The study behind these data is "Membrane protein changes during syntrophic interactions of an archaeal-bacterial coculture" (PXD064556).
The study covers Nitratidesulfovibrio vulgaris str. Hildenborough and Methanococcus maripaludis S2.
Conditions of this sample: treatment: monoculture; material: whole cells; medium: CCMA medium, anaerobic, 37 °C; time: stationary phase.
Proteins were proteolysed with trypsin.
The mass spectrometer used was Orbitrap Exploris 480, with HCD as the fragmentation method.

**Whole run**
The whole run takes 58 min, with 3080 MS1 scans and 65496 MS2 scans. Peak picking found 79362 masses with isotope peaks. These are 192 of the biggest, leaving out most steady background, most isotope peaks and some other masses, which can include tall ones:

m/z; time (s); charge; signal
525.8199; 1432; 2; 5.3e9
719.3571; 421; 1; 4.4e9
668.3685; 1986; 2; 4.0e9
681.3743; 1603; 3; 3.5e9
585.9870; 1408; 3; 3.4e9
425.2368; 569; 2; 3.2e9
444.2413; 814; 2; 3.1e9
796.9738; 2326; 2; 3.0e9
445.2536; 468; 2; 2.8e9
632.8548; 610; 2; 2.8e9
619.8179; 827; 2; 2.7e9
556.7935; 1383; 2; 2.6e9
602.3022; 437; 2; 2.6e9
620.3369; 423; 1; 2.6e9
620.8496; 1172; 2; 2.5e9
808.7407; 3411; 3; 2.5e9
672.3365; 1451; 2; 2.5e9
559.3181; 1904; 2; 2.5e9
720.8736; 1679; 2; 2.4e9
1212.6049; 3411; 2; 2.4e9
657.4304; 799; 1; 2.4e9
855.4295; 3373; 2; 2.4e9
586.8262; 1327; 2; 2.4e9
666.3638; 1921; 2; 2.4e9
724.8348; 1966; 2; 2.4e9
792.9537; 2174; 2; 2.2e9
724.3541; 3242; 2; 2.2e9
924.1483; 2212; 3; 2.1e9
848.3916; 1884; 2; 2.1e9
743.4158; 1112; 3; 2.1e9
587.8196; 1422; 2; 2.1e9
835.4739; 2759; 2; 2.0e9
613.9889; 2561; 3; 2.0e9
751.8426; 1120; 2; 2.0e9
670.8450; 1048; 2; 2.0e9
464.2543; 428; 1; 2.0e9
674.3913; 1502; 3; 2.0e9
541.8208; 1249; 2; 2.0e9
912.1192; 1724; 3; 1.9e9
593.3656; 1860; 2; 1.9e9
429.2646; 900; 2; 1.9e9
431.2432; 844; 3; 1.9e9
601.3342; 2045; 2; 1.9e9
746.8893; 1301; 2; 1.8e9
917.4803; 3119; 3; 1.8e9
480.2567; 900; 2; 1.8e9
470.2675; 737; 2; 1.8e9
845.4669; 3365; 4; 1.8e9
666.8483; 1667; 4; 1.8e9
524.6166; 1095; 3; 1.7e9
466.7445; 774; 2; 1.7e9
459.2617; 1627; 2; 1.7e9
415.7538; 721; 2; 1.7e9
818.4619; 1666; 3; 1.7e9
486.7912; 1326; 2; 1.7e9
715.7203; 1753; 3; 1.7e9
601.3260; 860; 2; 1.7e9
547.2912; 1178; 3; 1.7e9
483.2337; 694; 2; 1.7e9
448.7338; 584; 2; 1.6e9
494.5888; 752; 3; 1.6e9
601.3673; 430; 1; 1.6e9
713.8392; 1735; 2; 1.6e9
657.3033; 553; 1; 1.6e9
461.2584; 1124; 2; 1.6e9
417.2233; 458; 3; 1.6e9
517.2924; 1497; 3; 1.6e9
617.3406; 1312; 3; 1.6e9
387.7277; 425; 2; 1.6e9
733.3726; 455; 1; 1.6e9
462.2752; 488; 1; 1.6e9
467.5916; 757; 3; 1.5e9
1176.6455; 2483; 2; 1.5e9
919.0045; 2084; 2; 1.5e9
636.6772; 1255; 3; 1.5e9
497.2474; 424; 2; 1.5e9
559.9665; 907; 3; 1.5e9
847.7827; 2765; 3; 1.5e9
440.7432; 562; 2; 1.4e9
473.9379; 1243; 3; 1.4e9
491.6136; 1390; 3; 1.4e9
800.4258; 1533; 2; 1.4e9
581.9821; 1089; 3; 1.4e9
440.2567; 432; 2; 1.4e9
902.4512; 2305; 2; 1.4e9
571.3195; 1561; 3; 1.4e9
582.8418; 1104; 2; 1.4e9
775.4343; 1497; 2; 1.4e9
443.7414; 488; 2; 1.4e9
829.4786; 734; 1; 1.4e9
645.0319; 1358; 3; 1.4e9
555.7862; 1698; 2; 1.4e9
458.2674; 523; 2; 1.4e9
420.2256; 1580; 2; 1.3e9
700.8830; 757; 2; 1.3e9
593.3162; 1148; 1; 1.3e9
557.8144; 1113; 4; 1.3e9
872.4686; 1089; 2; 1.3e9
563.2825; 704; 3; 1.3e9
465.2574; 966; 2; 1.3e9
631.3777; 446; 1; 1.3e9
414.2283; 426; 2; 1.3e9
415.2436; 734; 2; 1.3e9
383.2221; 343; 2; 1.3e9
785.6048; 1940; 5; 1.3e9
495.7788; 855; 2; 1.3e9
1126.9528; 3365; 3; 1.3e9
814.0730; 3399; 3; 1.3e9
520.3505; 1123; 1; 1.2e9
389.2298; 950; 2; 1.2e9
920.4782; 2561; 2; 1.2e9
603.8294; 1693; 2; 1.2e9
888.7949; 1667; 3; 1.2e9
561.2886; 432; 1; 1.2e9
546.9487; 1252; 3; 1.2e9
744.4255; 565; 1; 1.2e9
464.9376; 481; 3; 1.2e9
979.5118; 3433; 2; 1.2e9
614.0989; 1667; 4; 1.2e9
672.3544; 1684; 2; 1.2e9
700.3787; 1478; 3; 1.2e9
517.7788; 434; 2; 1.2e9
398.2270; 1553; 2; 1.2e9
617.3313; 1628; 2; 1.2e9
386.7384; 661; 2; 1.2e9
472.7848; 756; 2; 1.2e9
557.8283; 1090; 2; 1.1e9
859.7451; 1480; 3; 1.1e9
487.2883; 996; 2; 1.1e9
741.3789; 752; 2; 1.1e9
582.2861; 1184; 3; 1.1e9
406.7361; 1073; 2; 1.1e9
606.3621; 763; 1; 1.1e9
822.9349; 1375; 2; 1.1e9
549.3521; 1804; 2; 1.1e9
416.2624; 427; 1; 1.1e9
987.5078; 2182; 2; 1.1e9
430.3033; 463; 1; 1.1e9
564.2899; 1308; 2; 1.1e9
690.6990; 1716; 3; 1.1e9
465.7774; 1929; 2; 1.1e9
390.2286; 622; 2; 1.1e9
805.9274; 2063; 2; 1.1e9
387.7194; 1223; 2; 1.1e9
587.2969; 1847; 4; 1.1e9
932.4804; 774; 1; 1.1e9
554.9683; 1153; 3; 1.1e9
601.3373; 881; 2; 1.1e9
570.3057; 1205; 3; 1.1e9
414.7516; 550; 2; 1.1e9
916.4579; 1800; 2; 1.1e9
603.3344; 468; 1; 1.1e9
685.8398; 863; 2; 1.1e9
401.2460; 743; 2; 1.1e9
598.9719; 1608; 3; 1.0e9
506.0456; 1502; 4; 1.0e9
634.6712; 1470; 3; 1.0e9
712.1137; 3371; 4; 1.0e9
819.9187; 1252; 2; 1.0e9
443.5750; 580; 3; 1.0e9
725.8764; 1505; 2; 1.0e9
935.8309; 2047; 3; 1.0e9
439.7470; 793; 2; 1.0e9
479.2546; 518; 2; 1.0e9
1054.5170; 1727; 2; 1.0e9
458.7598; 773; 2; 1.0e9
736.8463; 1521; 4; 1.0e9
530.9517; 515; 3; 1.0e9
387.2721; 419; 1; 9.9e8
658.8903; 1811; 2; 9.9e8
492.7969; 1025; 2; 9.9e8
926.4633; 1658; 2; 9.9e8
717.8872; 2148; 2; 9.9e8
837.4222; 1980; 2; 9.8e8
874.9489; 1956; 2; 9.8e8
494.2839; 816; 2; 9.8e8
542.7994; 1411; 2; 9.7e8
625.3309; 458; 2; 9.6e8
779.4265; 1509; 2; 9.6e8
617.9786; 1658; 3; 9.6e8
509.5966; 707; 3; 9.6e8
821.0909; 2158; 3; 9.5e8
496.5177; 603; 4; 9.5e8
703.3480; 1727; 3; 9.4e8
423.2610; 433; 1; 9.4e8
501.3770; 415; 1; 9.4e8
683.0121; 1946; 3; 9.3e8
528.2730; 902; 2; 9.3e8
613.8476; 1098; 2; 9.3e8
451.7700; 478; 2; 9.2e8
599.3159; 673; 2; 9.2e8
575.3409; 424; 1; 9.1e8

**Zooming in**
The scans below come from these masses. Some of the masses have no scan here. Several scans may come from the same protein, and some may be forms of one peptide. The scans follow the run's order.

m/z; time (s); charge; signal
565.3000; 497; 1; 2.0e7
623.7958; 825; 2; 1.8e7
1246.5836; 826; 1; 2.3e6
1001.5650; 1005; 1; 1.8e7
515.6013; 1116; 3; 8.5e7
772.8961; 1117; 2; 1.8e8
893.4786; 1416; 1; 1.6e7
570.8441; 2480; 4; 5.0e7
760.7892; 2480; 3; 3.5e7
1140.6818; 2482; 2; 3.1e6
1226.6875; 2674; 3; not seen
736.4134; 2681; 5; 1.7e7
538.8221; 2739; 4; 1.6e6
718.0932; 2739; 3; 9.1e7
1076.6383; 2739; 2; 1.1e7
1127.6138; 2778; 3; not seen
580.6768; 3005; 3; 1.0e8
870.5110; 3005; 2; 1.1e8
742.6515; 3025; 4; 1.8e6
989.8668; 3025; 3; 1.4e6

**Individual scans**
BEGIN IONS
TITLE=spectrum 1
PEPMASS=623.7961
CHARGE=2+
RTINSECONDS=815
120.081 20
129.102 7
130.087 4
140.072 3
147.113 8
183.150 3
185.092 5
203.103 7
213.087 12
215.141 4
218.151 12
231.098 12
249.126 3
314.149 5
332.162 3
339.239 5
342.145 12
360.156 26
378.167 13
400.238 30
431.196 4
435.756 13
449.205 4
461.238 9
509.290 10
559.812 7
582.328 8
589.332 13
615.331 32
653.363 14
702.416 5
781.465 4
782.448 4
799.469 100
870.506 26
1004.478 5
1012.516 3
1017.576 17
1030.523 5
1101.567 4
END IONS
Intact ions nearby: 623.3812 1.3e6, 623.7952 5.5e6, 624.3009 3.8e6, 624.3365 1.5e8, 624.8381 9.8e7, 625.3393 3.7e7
Assignments: 129.102 = y1-H2O+, 130.087 = y1-NH3+, 147.113 = y1+, 215.141 = a2+
Matches:
1. IEDDDIASPSGK (confidence 60%)
Probably mixed in: ETFAPIKNEAK, charge 2, m/z 624.34; its peaks: 218.151 = y2+, 231.098 = b2+, 378.167 = b3+, 449.205 = b4+, 461.238 = y4+, 589.332 = y5+, 702.416 = y6+, 799.469 = y7+, 870.506 = y8+, 1017.576 = y9+, 1030.523 = b9+

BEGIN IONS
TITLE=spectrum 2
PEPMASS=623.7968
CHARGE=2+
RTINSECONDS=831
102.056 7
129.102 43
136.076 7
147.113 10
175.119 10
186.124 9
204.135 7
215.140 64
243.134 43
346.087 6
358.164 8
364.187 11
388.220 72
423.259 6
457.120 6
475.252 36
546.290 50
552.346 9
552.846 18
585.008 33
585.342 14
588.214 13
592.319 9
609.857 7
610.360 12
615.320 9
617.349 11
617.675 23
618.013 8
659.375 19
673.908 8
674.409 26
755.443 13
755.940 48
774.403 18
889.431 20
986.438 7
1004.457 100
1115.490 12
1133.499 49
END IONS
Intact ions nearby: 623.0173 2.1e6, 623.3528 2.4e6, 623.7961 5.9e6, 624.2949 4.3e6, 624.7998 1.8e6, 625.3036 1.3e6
Assignments: 102.056 = imm E, 129.102 = y1-H2O+, 147.113 = y1+, 186.124 = y2-H2O+, 204.135 = y2+, 215.140 = a2+, 243.134 = b2+, 346.087 = DDD internal, 358.164 = b3+, 388.220 = y4+, 475.252 = y5+, 546.290 = y6+, 588.214 = b5+, 659.375 = y7+, 774.403 = y8+, 889.431 = y9+, 986.438 = y10-H2O+, 1004.457 = y10+, 1115.490 = y11-H2O+, 1133.499 = y11+
Matches:
1. IEDDDIASPSGK (confidence 99%)

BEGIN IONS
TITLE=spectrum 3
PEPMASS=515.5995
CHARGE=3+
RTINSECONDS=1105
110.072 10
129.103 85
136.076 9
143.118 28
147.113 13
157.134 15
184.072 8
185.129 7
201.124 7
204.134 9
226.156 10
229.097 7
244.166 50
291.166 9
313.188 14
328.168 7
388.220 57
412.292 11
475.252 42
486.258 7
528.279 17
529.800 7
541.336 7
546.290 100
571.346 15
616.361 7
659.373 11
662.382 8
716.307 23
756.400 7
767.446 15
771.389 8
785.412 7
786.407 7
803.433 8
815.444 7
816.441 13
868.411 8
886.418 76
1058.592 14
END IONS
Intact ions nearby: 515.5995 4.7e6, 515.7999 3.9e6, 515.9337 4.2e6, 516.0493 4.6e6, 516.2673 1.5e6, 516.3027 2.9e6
Relative to scan 2, the neutral mass is about 298.20 Da heavier. Recurring here: that scan's y1+, y2+, y4+, y5+, y6+ and y7+. Moved by the same mass: scan 2's b2+ to 541.336 (b5+ here), b5+ to 886.418 (b8+ here).
Assignments: 129.103 = y1-H2O+, 143.118 = a2+, 147.113 = y1+, 157.134 = IA-CO internal, 185.129 = IA internal, 204.134 = y2+, 291.166 = y3+, 388.220 = y4+, 412.292 = b4+, 475.252 = y5+, 486.258 = KIED internal, 528.279 = y6-H2O+, 541.336 = b5+, 546.290 = y6+, 659.373 = y7+, 771.389 = b7+, 868.411 = b8-H2O+, 886.418 = b8+
Matches:
1. GIKIEDDDIASPSGK (confidence 99%)

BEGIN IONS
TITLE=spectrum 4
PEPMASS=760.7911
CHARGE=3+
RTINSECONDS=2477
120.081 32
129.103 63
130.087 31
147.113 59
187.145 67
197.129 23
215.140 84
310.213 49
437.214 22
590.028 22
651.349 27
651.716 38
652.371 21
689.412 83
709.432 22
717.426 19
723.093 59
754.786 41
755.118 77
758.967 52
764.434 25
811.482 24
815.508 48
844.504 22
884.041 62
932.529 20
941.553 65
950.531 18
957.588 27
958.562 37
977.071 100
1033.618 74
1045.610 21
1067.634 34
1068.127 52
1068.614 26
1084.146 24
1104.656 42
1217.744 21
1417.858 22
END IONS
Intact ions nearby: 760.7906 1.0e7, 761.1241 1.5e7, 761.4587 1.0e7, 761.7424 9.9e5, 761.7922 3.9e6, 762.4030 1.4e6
Assignments: 120.081 = imm F, 129.103 = y1-H2O+, 130.087 = y1-NH3+, 147.113 = y1+, 187.145 = a2+, 197.129 = b2-H2O+, 215.140 = b2+, 310.213 = b3-H2O+, 437.214 = IADH internal, 651.349 = b6+, 651.716 = y17+++, 689.412 = y18+++, 709.432 = y12++, 723.093 = y19+++, 754.786 = prec-H2O+++, 755.118 = prec-NH3+++, 758.967 = y13++, 764.434 = b7+, 815.508 = y14++, 844.504 = y7+, 884.041 = y15++, 932.529 = b9-H2O+, 941.553 = y16++, 950.531 = b9+, 957.588 = y8+, 977.071 = y17++, 1033.618 = y18++, 1045.610 = b10-H2O+, 1067.634 = b19++, 1068.127 = b19++ isotope, 1084.146 = y19++, 1104.656 = y9+, 1217.744 = y10+, 1417.858 = y12+
Matches:
1. LTIADHLVSLLFIERLNGKK (confidence 99%)

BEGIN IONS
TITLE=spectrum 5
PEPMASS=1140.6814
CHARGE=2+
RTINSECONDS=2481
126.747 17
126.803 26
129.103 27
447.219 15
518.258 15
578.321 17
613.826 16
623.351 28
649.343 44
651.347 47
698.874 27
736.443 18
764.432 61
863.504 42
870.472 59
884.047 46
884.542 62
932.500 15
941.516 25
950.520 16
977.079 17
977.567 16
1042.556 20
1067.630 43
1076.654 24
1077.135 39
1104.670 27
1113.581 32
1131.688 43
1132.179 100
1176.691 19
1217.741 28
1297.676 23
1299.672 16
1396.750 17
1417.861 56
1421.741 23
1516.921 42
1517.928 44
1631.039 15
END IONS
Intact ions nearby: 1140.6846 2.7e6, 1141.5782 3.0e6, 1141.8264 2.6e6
Same neutral mass as scan 4, at another charge and at about the same time. The peaks in common include that scan's b7+, b9+, b19++, y9+, y10+, y12+, y15++ and y17++.
Assignments: 129.103 = y1-H2O+, 623.351 = a6+, 651.347 = b6+, 736.443 = a7+, 764.432 = b7+, 863.504 = b8+, 884.047 = y15++, 884.542 = y15++ isotope, 950.520 = b9+, 977.079 = y17++, 1067.630 = b19++, 1104.670 = y9+, 1131.688 = prec-H2O++, 1132.179 = prec-NH3++, 1176.691 = b11+, 1217.741 = y10+, 1417.861 = y12+, 1516.921 = y13+, 1517.928 = y13+ isotope
Matches:
1. LTIADHLVSLLFIERLNGKK (confidence 90%)

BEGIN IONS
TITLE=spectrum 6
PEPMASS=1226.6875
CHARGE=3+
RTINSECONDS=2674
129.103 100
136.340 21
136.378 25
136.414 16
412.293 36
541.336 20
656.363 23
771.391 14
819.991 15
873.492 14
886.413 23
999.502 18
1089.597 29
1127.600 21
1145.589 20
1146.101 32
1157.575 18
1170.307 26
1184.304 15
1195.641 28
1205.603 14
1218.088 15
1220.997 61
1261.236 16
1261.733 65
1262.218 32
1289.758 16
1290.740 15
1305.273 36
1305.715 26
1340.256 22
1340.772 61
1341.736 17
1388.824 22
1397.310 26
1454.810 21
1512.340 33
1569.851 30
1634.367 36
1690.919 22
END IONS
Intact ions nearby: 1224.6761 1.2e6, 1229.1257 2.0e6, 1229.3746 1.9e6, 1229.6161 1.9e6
Compared with scan 3, this peptide measures about 2133.26 Da heavier. Recurring here: scan 3's b4+, b5+, b7+ and b8+.
Assignments: 129.103 = y1-H2O+, 412.293 = b4+, 541.336 = b5+, 656.363 = b6+, 771.391 = b7+, 819.991 = y14++, 886.413 = b8+, 999.502 = b9+, 1145.589 = b22++, 1146.101 = b22++ isotope, 1157.575 = b11+, 1220.997 = prec-NH3+++, 1261.236 = y23++, 1289.758 = y11+, 1340.256 = y25++, 1388.824 = y12+
Matches:
1. GIKIEDDDIASPSGKLTIADHLVSLLFIERLNGK (confidence 90%)

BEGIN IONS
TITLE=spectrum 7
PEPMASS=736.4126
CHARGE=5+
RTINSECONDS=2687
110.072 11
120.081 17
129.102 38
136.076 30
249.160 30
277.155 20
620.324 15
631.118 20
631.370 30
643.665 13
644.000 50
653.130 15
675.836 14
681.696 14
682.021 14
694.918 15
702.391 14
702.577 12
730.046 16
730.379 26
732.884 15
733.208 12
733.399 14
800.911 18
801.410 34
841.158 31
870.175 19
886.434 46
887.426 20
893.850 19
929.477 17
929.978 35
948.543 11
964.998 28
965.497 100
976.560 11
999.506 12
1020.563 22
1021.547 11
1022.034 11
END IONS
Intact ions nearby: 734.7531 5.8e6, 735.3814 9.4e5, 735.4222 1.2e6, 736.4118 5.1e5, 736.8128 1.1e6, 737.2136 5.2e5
Assignments: 110.072 = imm H, 120.081 = imm F, 129.102 = y1-H2O+, 694.918 = y12++, 702.391 = y32^5, 841.158 = y23+++, 870.175 = y24+++, 893.850 = y25+++, 976.560 = y8+, 999.506 = b9+
Matches:
1. GIKIEDDDIASPSGKLTIADHLVSLLFIERLNGK (confidence 60%)

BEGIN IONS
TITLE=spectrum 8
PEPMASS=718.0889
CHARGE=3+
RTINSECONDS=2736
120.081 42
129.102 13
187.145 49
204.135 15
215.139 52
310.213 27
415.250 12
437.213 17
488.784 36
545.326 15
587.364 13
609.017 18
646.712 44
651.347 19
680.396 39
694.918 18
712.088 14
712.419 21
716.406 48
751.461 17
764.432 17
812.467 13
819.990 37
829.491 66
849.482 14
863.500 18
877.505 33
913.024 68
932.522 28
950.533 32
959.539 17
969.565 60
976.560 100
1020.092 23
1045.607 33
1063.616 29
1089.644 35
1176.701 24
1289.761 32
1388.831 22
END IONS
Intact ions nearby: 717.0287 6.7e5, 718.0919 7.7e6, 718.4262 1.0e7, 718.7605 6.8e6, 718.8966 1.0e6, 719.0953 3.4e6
Relative to scan 5, the neutral mass is about 128.10 Da lighter. The peaks in common include scan 5's b6+, b7+, b8+, b9+ and b11+. Moved by the same mass, divided by the ion's charge: that scan's y9+ to 976.560 (y8+ here), y10+ to 1089.644 (y9+ here), y12+ to 1289.761 (y11+ here), y13+ to 1388.831 (y12+ here), y15++ to 819.990 (y14++ here).
Assignments: 120.081 = imm F, 129.102 = y1-H2O+, 187.145 = a2+, 204.135 = y2+, 215.139 = b2+, 310.213 = b3-H2O+, 415.250 = y7++, 437.213 = IADH internal, 488.784 = y8++, 545.326 = y9++, 587.364 = y5+, 609.017 = y16+++, 646.712 = y17+++, 651.347 = b6+, 680.396 = y18+++, 694.918 = y12++, 712.088 = prec-H2O+++, 712.419 = prec-NH3+++, 716.406 = y6+, 751.461 = y13++, 764.432 = b7+, 812.467 = y7-NH3+, 819.990 = y14++, 829.491 = y7+, 863.500 = b8+, 877.505 = y15++, 913.024 = y16++, 932.522 = b9-H2O+, 950.533 = b9+, 959.539 = y8-NH3+, 969.565 = y17++, 976.560 = y8+, 1020.092 = y18++, 1045.607 = b10-H2O+, 1063.616 = b10+, 1089.644 = y9+, 1176.701 = b11+, 1289.761 = y11+, 1388.831 = y12+
Matches:
1. LTIADHLVSLLFIERLNGK (confidence 99%)

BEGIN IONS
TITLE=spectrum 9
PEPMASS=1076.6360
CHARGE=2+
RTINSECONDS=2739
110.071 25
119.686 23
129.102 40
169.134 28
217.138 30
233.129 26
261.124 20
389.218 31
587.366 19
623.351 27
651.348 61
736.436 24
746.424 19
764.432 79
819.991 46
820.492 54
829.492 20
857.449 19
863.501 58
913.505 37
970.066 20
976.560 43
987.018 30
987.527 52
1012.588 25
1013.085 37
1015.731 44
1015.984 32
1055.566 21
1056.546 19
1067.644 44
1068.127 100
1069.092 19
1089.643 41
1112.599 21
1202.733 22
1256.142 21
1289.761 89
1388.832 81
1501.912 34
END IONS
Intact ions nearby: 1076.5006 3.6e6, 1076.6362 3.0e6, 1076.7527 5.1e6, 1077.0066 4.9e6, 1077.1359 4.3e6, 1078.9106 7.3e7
Same neutral mass as scan 8, in a different charge state and at about the same time. The peaks in common include that scan's b8+, y5+, y7+, y8+, y9+, y11+, y12+ and y14++.
Assignments: 110.071 = imm H, 129.102 = y1-H2O+, 587.366 = y5+, 623.351 = a6+, 651.348 = b6+, 736.436 = a7+, 746.424 = b7-H2O+, 764.432 = b7+, 819.991 = y14++, 820.492 = y14++ isotope, 829.492 = y7+, 863.501 = b8+, 976.560 = y8+, 1068.127 = prec-NH3++, 1089.643 = y9+, 1202.733 = y10+, 1289.761 = y11+, 1388.832 = y12+, 1501.912 = y13+
Matches:
1. LTIADHLVSLLFIERLNGK (confidence 99%)

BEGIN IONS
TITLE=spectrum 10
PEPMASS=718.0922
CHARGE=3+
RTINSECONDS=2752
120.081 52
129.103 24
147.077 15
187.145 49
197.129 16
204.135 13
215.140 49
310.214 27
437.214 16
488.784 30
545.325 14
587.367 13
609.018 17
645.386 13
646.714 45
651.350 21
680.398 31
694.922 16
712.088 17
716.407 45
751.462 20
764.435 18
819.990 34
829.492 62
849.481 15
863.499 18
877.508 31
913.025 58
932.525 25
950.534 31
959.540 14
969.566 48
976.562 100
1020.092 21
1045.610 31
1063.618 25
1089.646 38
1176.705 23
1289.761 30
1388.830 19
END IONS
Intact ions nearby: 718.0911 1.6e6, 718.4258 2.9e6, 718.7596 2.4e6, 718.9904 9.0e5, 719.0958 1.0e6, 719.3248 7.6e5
The same neutral mass as scan 9, in a different charge state and at about the same time. Shared peaks include scan 9's b8+, y5+, y7+, y8+, y9+, y11+, y12+ and y14++.
Assignments: 120.081 = imm F, 129.103 = y1-H2O+, 187.145 = a2+, 197.129 = b2-H2O+, 204.135 = y2+, 215.140 = b2+, 310.214 = b3-H2O+, 437.214 = IADH internal, 488.784 = y8++, 545.325 = y9++, 587.367 = y5+, 609.018 = y16+++, 645.386 = y11++, 646.714 = y17+++, 651.350 = b6+, 680.398 = y18+++, 694.922 = y12++, 712.088 = prec-H2O+++, 716.407 = y6+, 751.462 = y13++, 764.435 = b7+, 819.990 = y14++, 829.492 = y7+, 863.499 = b8+, 877.508 = y15++, 913.025 = y16++, 932.525 = b9-H2O+, 950.534 = b9+, 959.540 = y8-NH3+, 969.566 = y17++, 976.562 = y8+, 1020.092 = y18++, 1045.610 = b10-H2O+, 1063.618 = b10+, 1089.646 = y9+, 1176.705 = b11+, 1289.761 = y11+, 1388.830 = y12+
Matches:
1. LTIADHLVSLLFIERLNGK (confidence 99%)

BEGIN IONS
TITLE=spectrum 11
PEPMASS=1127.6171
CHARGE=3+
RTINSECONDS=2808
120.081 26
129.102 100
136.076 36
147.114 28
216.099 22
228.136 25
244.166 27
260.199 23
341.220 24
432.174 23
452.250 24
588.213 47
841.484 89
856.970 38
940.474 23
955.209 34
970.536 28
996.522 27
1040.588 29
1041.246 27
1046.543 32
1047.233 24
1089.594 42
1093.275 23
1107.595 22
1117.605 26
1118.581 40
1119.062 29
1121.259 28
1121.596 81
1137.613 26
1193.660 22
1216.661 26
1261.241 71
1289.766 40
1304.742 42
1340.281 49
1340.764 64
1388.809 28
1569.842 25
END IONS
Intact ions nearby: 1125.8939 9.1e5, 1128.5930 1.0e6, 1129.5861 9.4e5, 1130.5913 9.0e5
Assignments: 120.081 = imm F, 129.102 = y1-H2O+, 147.114 = y1+, 588.213 = b5+, 996.522 = b19++, 1121.259 = prec-H2O+++, 1121.596 = prec-NH3+++, 1261.241 = y23++, 1289.766 = y11+, 1304.742 = y24++, 1340.281 = y25++, 1388.809 = y12+
Matches:
1. IEDDDIASPSGKLTIADHLVSLLFIERLNGK at M+1 (confidence 60%)

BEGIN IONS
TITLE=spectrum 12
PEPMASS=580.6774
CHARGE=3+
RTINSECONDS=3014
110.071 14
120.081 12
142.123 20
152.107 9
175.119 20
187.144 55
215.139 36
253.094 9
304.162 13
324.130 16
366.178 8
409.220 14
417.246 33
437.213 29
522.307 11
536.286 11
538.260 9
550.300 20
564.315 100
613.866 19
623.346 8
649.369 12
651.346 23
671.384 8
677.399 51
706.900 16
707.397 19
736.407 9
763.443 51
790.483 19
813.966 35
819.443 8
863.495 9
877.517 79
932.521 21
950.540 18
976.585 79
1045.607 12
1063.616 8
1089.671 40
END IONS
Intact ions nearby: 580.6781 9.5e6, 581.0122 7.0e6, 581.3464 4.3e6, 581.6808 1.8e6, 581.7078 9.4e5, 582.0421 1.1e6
Relative to scan 8, this peptide measures about 412.23 Da lighter. The peaks in common include scan 8's b2+, b6+, b8+, b9+ and b10+. Moved by the same mass: scan 8's y7+ to 417.246 (y3+ here), y8+ to 564.315 (y4+ here), y9+ to 677.399 (y5+ here), y11+ to 877.517 (y7+ here), y12+ to 976.585 (y8+ here).
Assignments: 110.071 = imm H, 120.081 = imm F, 175.119 = y1+, 187.144 = a2+, 215.139 = b2+, 253.094 = DH internal, 304.162 = y2+, 324.130 = ADH internal, 366.178 = DHL internal, 417.246 = y3+, 437.213 = IADH internal, 564.315 = y4+, 613.866 = y10++, 651.346 = b6+, 671.384 = y11++, 677.399 = y5+, 706.900 = y12++, 707.397 = y12++ isotope, 763.443 = y13++, 790.483 = y6+, 813.966 = y14++, 863.495 = b8+, 877.517 = y7+, 932.521 = b9-H2O+, 950.540 = b9+, 976.585 = y8+, 1045.607 = b10-H2O+, 1063.616 = b10+, 1089.671 = y9+
Matches:
1. LTIADHLVSLLFIER (confidence 99%)

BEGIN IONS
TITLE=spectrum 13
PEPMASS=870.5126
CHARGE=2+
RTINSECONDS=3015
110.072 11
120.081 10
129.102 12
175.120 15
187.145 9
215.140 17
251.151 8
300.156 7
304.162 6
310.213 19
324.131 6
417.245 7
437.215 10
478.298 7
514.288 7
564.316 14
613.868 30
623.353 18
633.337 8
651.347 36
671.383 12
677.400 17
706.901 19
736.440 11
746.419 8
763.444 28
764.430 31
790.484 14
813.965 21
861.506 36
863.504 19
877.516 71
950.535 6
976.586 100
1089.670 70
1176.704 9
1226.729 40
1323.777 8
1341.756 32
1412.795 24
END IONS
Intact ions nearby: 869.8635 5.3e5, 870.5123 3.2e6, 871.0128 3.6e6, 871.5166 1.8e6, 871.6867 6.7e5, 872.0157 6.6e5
The same neutral mass as scan 12, in a different charge state and at about the same time. Shared peaks include scan 12's y7+, y8+, y9+, y10++, y11++, y12++, y13++ and y14++.
Assignments: 110.072 = imm H, 120.081 = imm F, 175.120 = y1+, 187.145 = a2+, 215.140 = b2+, 251.151 = HL internal, 300.156 = IAD internal, 304.162 = y2+, 310.213 = b3-H2O+, 324.131 = ADH internal, 417.245 = y3+, 437.215 = IADH internal, 514.288 = b5+, 564.316 = y4+, 613.868 = y10++, 623.353 = a6+, 633.337 = b6-H2O+, 651.347 = b6+, 671.383 = y11++, 677.400 = y5+, 706.901 = y12++, 736.440 = a7+, 746.419 = b7-H2O+, 763.444 = y13++, 764.430 = b7+, 790.484 = y6+, 813.965 = y14++, 861.506 = prec-H2O++, 863.504 = b8+, 877.516 = y7+, 950.535 = b9+, 976.586 = y8+, 1089.670 = y9+, 1176.704 = b11+, 1226.729 = y10+, 1323.777 = b12+, 1341.756 = y11+, 1412.795 = y12+
Matches:
1. LTIADHLVSLLFIER (confidence 99%)

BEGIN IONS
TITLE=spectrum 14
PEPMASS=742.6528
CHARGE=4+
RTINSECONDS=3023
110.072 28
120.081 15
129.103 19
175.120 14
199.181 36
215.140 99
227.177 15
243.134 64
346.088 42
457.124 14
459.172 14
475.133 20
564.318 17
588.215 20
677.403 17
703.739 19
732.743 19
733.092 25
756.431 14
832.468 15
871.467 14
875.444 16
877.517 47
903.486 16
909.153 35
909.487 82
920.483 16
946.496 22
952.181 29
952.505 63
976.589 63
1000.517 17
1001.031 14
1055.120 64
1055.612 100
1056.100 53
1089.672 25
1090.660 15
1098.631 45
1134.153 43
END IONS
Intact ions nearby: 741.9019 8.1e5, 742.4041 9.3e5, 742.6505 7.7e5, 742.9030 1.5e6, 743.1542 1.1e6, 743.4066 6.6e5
Against scan 13, the neutral mass is about 1227.57 Da heavier. The peaks in common include that scan's y1+, y4+, y5+, y7+, y8+ and y9+.
Assignments: 110.072 = imm H, 120.081 = imm F, 175.120 = y1+, 199.181 = LL-CO internal, 215.140 = a2+, 227.177 = LL internal, 243.134 = b2+, 346.088 = DDD internal, 459.172 = DDDI internal, 475.133 = EDDD internal, 564.318 = y4+, 588.215 = b5+, 677.403 = y5+, 703.739 = y19+++, 732.743 = y20+++, 756.431 = y21+++, 832.468 = y23+++, 877.517 = y7+, 909.153 = y25+++, 909.487 = y25+++ isotope, 952.181 = y26+++, 976.589 = y8+, 1055.120 = y19++, 1089.672 = y9+, 1098.631 = y20++, 1134.153 = y21++
Matches:
1. IEDDDIASPSGKLTIADHLVSLLFIER (confidence 99%)

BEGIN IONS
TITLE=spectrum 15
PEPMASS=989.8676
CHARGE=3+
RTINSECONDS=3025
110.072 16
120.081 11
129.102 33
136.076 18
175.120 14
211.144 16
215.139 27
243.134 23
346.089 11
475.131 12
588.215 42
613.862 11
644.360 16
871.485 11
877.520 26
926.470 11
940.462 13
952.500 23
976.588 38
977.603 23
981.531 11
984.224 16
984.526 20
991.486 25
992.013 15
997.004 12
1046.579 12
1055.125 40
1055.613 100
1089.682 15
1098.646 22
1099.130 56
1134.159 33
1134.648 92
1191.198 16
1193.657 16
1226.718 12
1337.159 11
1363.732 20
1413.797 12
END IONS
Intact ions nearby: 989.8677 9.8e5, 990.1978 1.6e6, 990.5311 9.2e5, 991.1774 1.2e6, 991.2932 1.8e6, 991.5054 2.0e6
Same neutral mass as scan 14, at another charge and at about the same time. Shared peaks include that scan's b2+, b5+, y1+, y7+, y8+, y9+, y19++ and y21++.
Assignments: 110.072 = imm H, 120.081 = imm F, 175.120 = y1+, 215.139 = a2+, 243.134 = b2+, 346.089 = DDD internal, 475.131 = EDDD internal, 588.215 = b5+, 613.862 = y10++, 877.520 = y7+, 976.588 = y8+, 1046.579 = y19-NH3++, 1055.125 = y19++, 1089.682 = y9+, 1134.159 = y21++, 1226.718 = y10+
Matches:
1. IEDDDIASPSGKLTIADHLVSLLFIER (confidence 90%)

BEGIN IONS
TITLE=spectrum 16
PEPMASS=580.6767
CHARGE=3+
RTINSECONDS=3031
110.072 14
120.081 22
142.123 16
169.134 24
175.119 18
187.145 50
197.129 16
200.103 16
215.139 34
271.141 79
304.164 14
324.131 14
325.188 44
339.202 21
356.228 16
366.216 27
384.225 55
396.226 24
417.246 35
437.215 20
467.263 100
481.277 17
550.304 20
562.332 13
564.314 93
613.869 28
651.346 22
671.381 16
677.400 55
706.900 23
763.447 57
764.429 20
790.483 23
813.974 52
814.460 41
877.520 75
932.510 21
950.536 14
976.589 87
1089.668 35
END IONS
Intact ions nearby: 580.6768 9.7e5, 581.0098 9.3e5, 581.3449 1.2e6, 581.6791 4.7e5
Same precursor as scan 12 and at about the same time. Shared peaks include that scan's y7+, y8+, y9+, y10++, y11++, y12++, y13++ and y14++.
Assignments: 110.072 = imm H, 120.081 = imm F, 175.119 = y1+, 187.145 = a2+, 197.129 = b2-H2O+, 215.139 = b2+, 304.164 = y2+, 324.131 = ADH internal, 339.202 = y5++, 417.246 = y3+, 437.215 = IADH internal, 564.314 = y4+, 613.869 = y10++, 651.346 = b6+, 671.381 = y11++, 677.400 = y5+, 706.900 = y12++, 763.447 = y13++, 764.429 = b7+, 790.483 = y6+, 813.974 = y14++, 877.520 = y7+, 932.510 = b9-H2O+, 950.536 = b9+, 976.589 = y8+, 1089.668 = y9+
Matches:
1. LTIADHLVSLLFIER (confidence 99%)

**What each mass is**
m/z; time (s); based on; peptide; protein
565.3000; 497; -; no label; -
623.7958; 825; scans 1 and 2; IEDDDIASPSGK; flaE
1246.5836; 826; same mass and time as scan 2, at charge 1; IEDDDIASPSGK; flaE
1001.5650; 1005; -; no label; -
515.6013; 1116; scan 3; GIKIEDDDIASPSGK; flaE
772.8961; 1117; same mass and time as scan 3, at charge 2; GIKIEDDDIASPSGK; flaE
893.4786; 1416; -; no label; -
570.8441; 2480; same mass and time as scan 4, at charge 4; LTIADHLVSLLFIERLNGKK; flaE
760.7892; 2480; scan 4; LTIADHLVSLLFIERLNGKK; flaE
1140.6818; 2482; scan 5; LTIADHLVSLLFIERLNGKK; flaE
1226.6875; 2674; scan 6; GIKIEDDDIASPSGKLTIADHLVSLLFIERLNGK; flaE
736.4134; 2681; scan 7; GIKIEDDDIASPSGKLTIADHLVSLLFIERLNGK (uncertain); flaE, if the peptide is right
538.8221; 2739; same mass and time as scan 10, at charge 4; LTIADHLVSLLFIERLNGK; flaE
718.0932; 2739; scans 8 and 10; LTIADHLVSLLFIERLNGK; flaE
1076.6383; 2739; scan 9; LTIADHLVSLLFIERLNGK; flaE
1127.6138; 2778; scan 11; IEDDDIASPSGKLTIADHLVSLLFIERLNGK at M+1 (uncertain); flaE, if the peptide is right
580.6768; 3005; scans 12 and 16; LTIADHLVSLLFIER; flaE
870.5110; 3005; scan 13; LTIADHLVSLLFIER; flaE
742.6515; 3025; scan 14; IEDDDIASPSGKLTIADHLVSLLFIER; flaE
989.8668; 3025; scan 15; IEDDDIASPSGKLTIADHLVSLLFIER; flaE

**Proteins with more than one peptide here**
- Scans 2, 3, 4, 5, 6, 8, 9, 10, 12, 13, 14, 15 and 16: 7 peptides of Flagella accessory protein E (flaE, Q6LWN8). These scans cover residues 75-109 of its 135 residues. Scans 1, 7 and 11 may belong here too.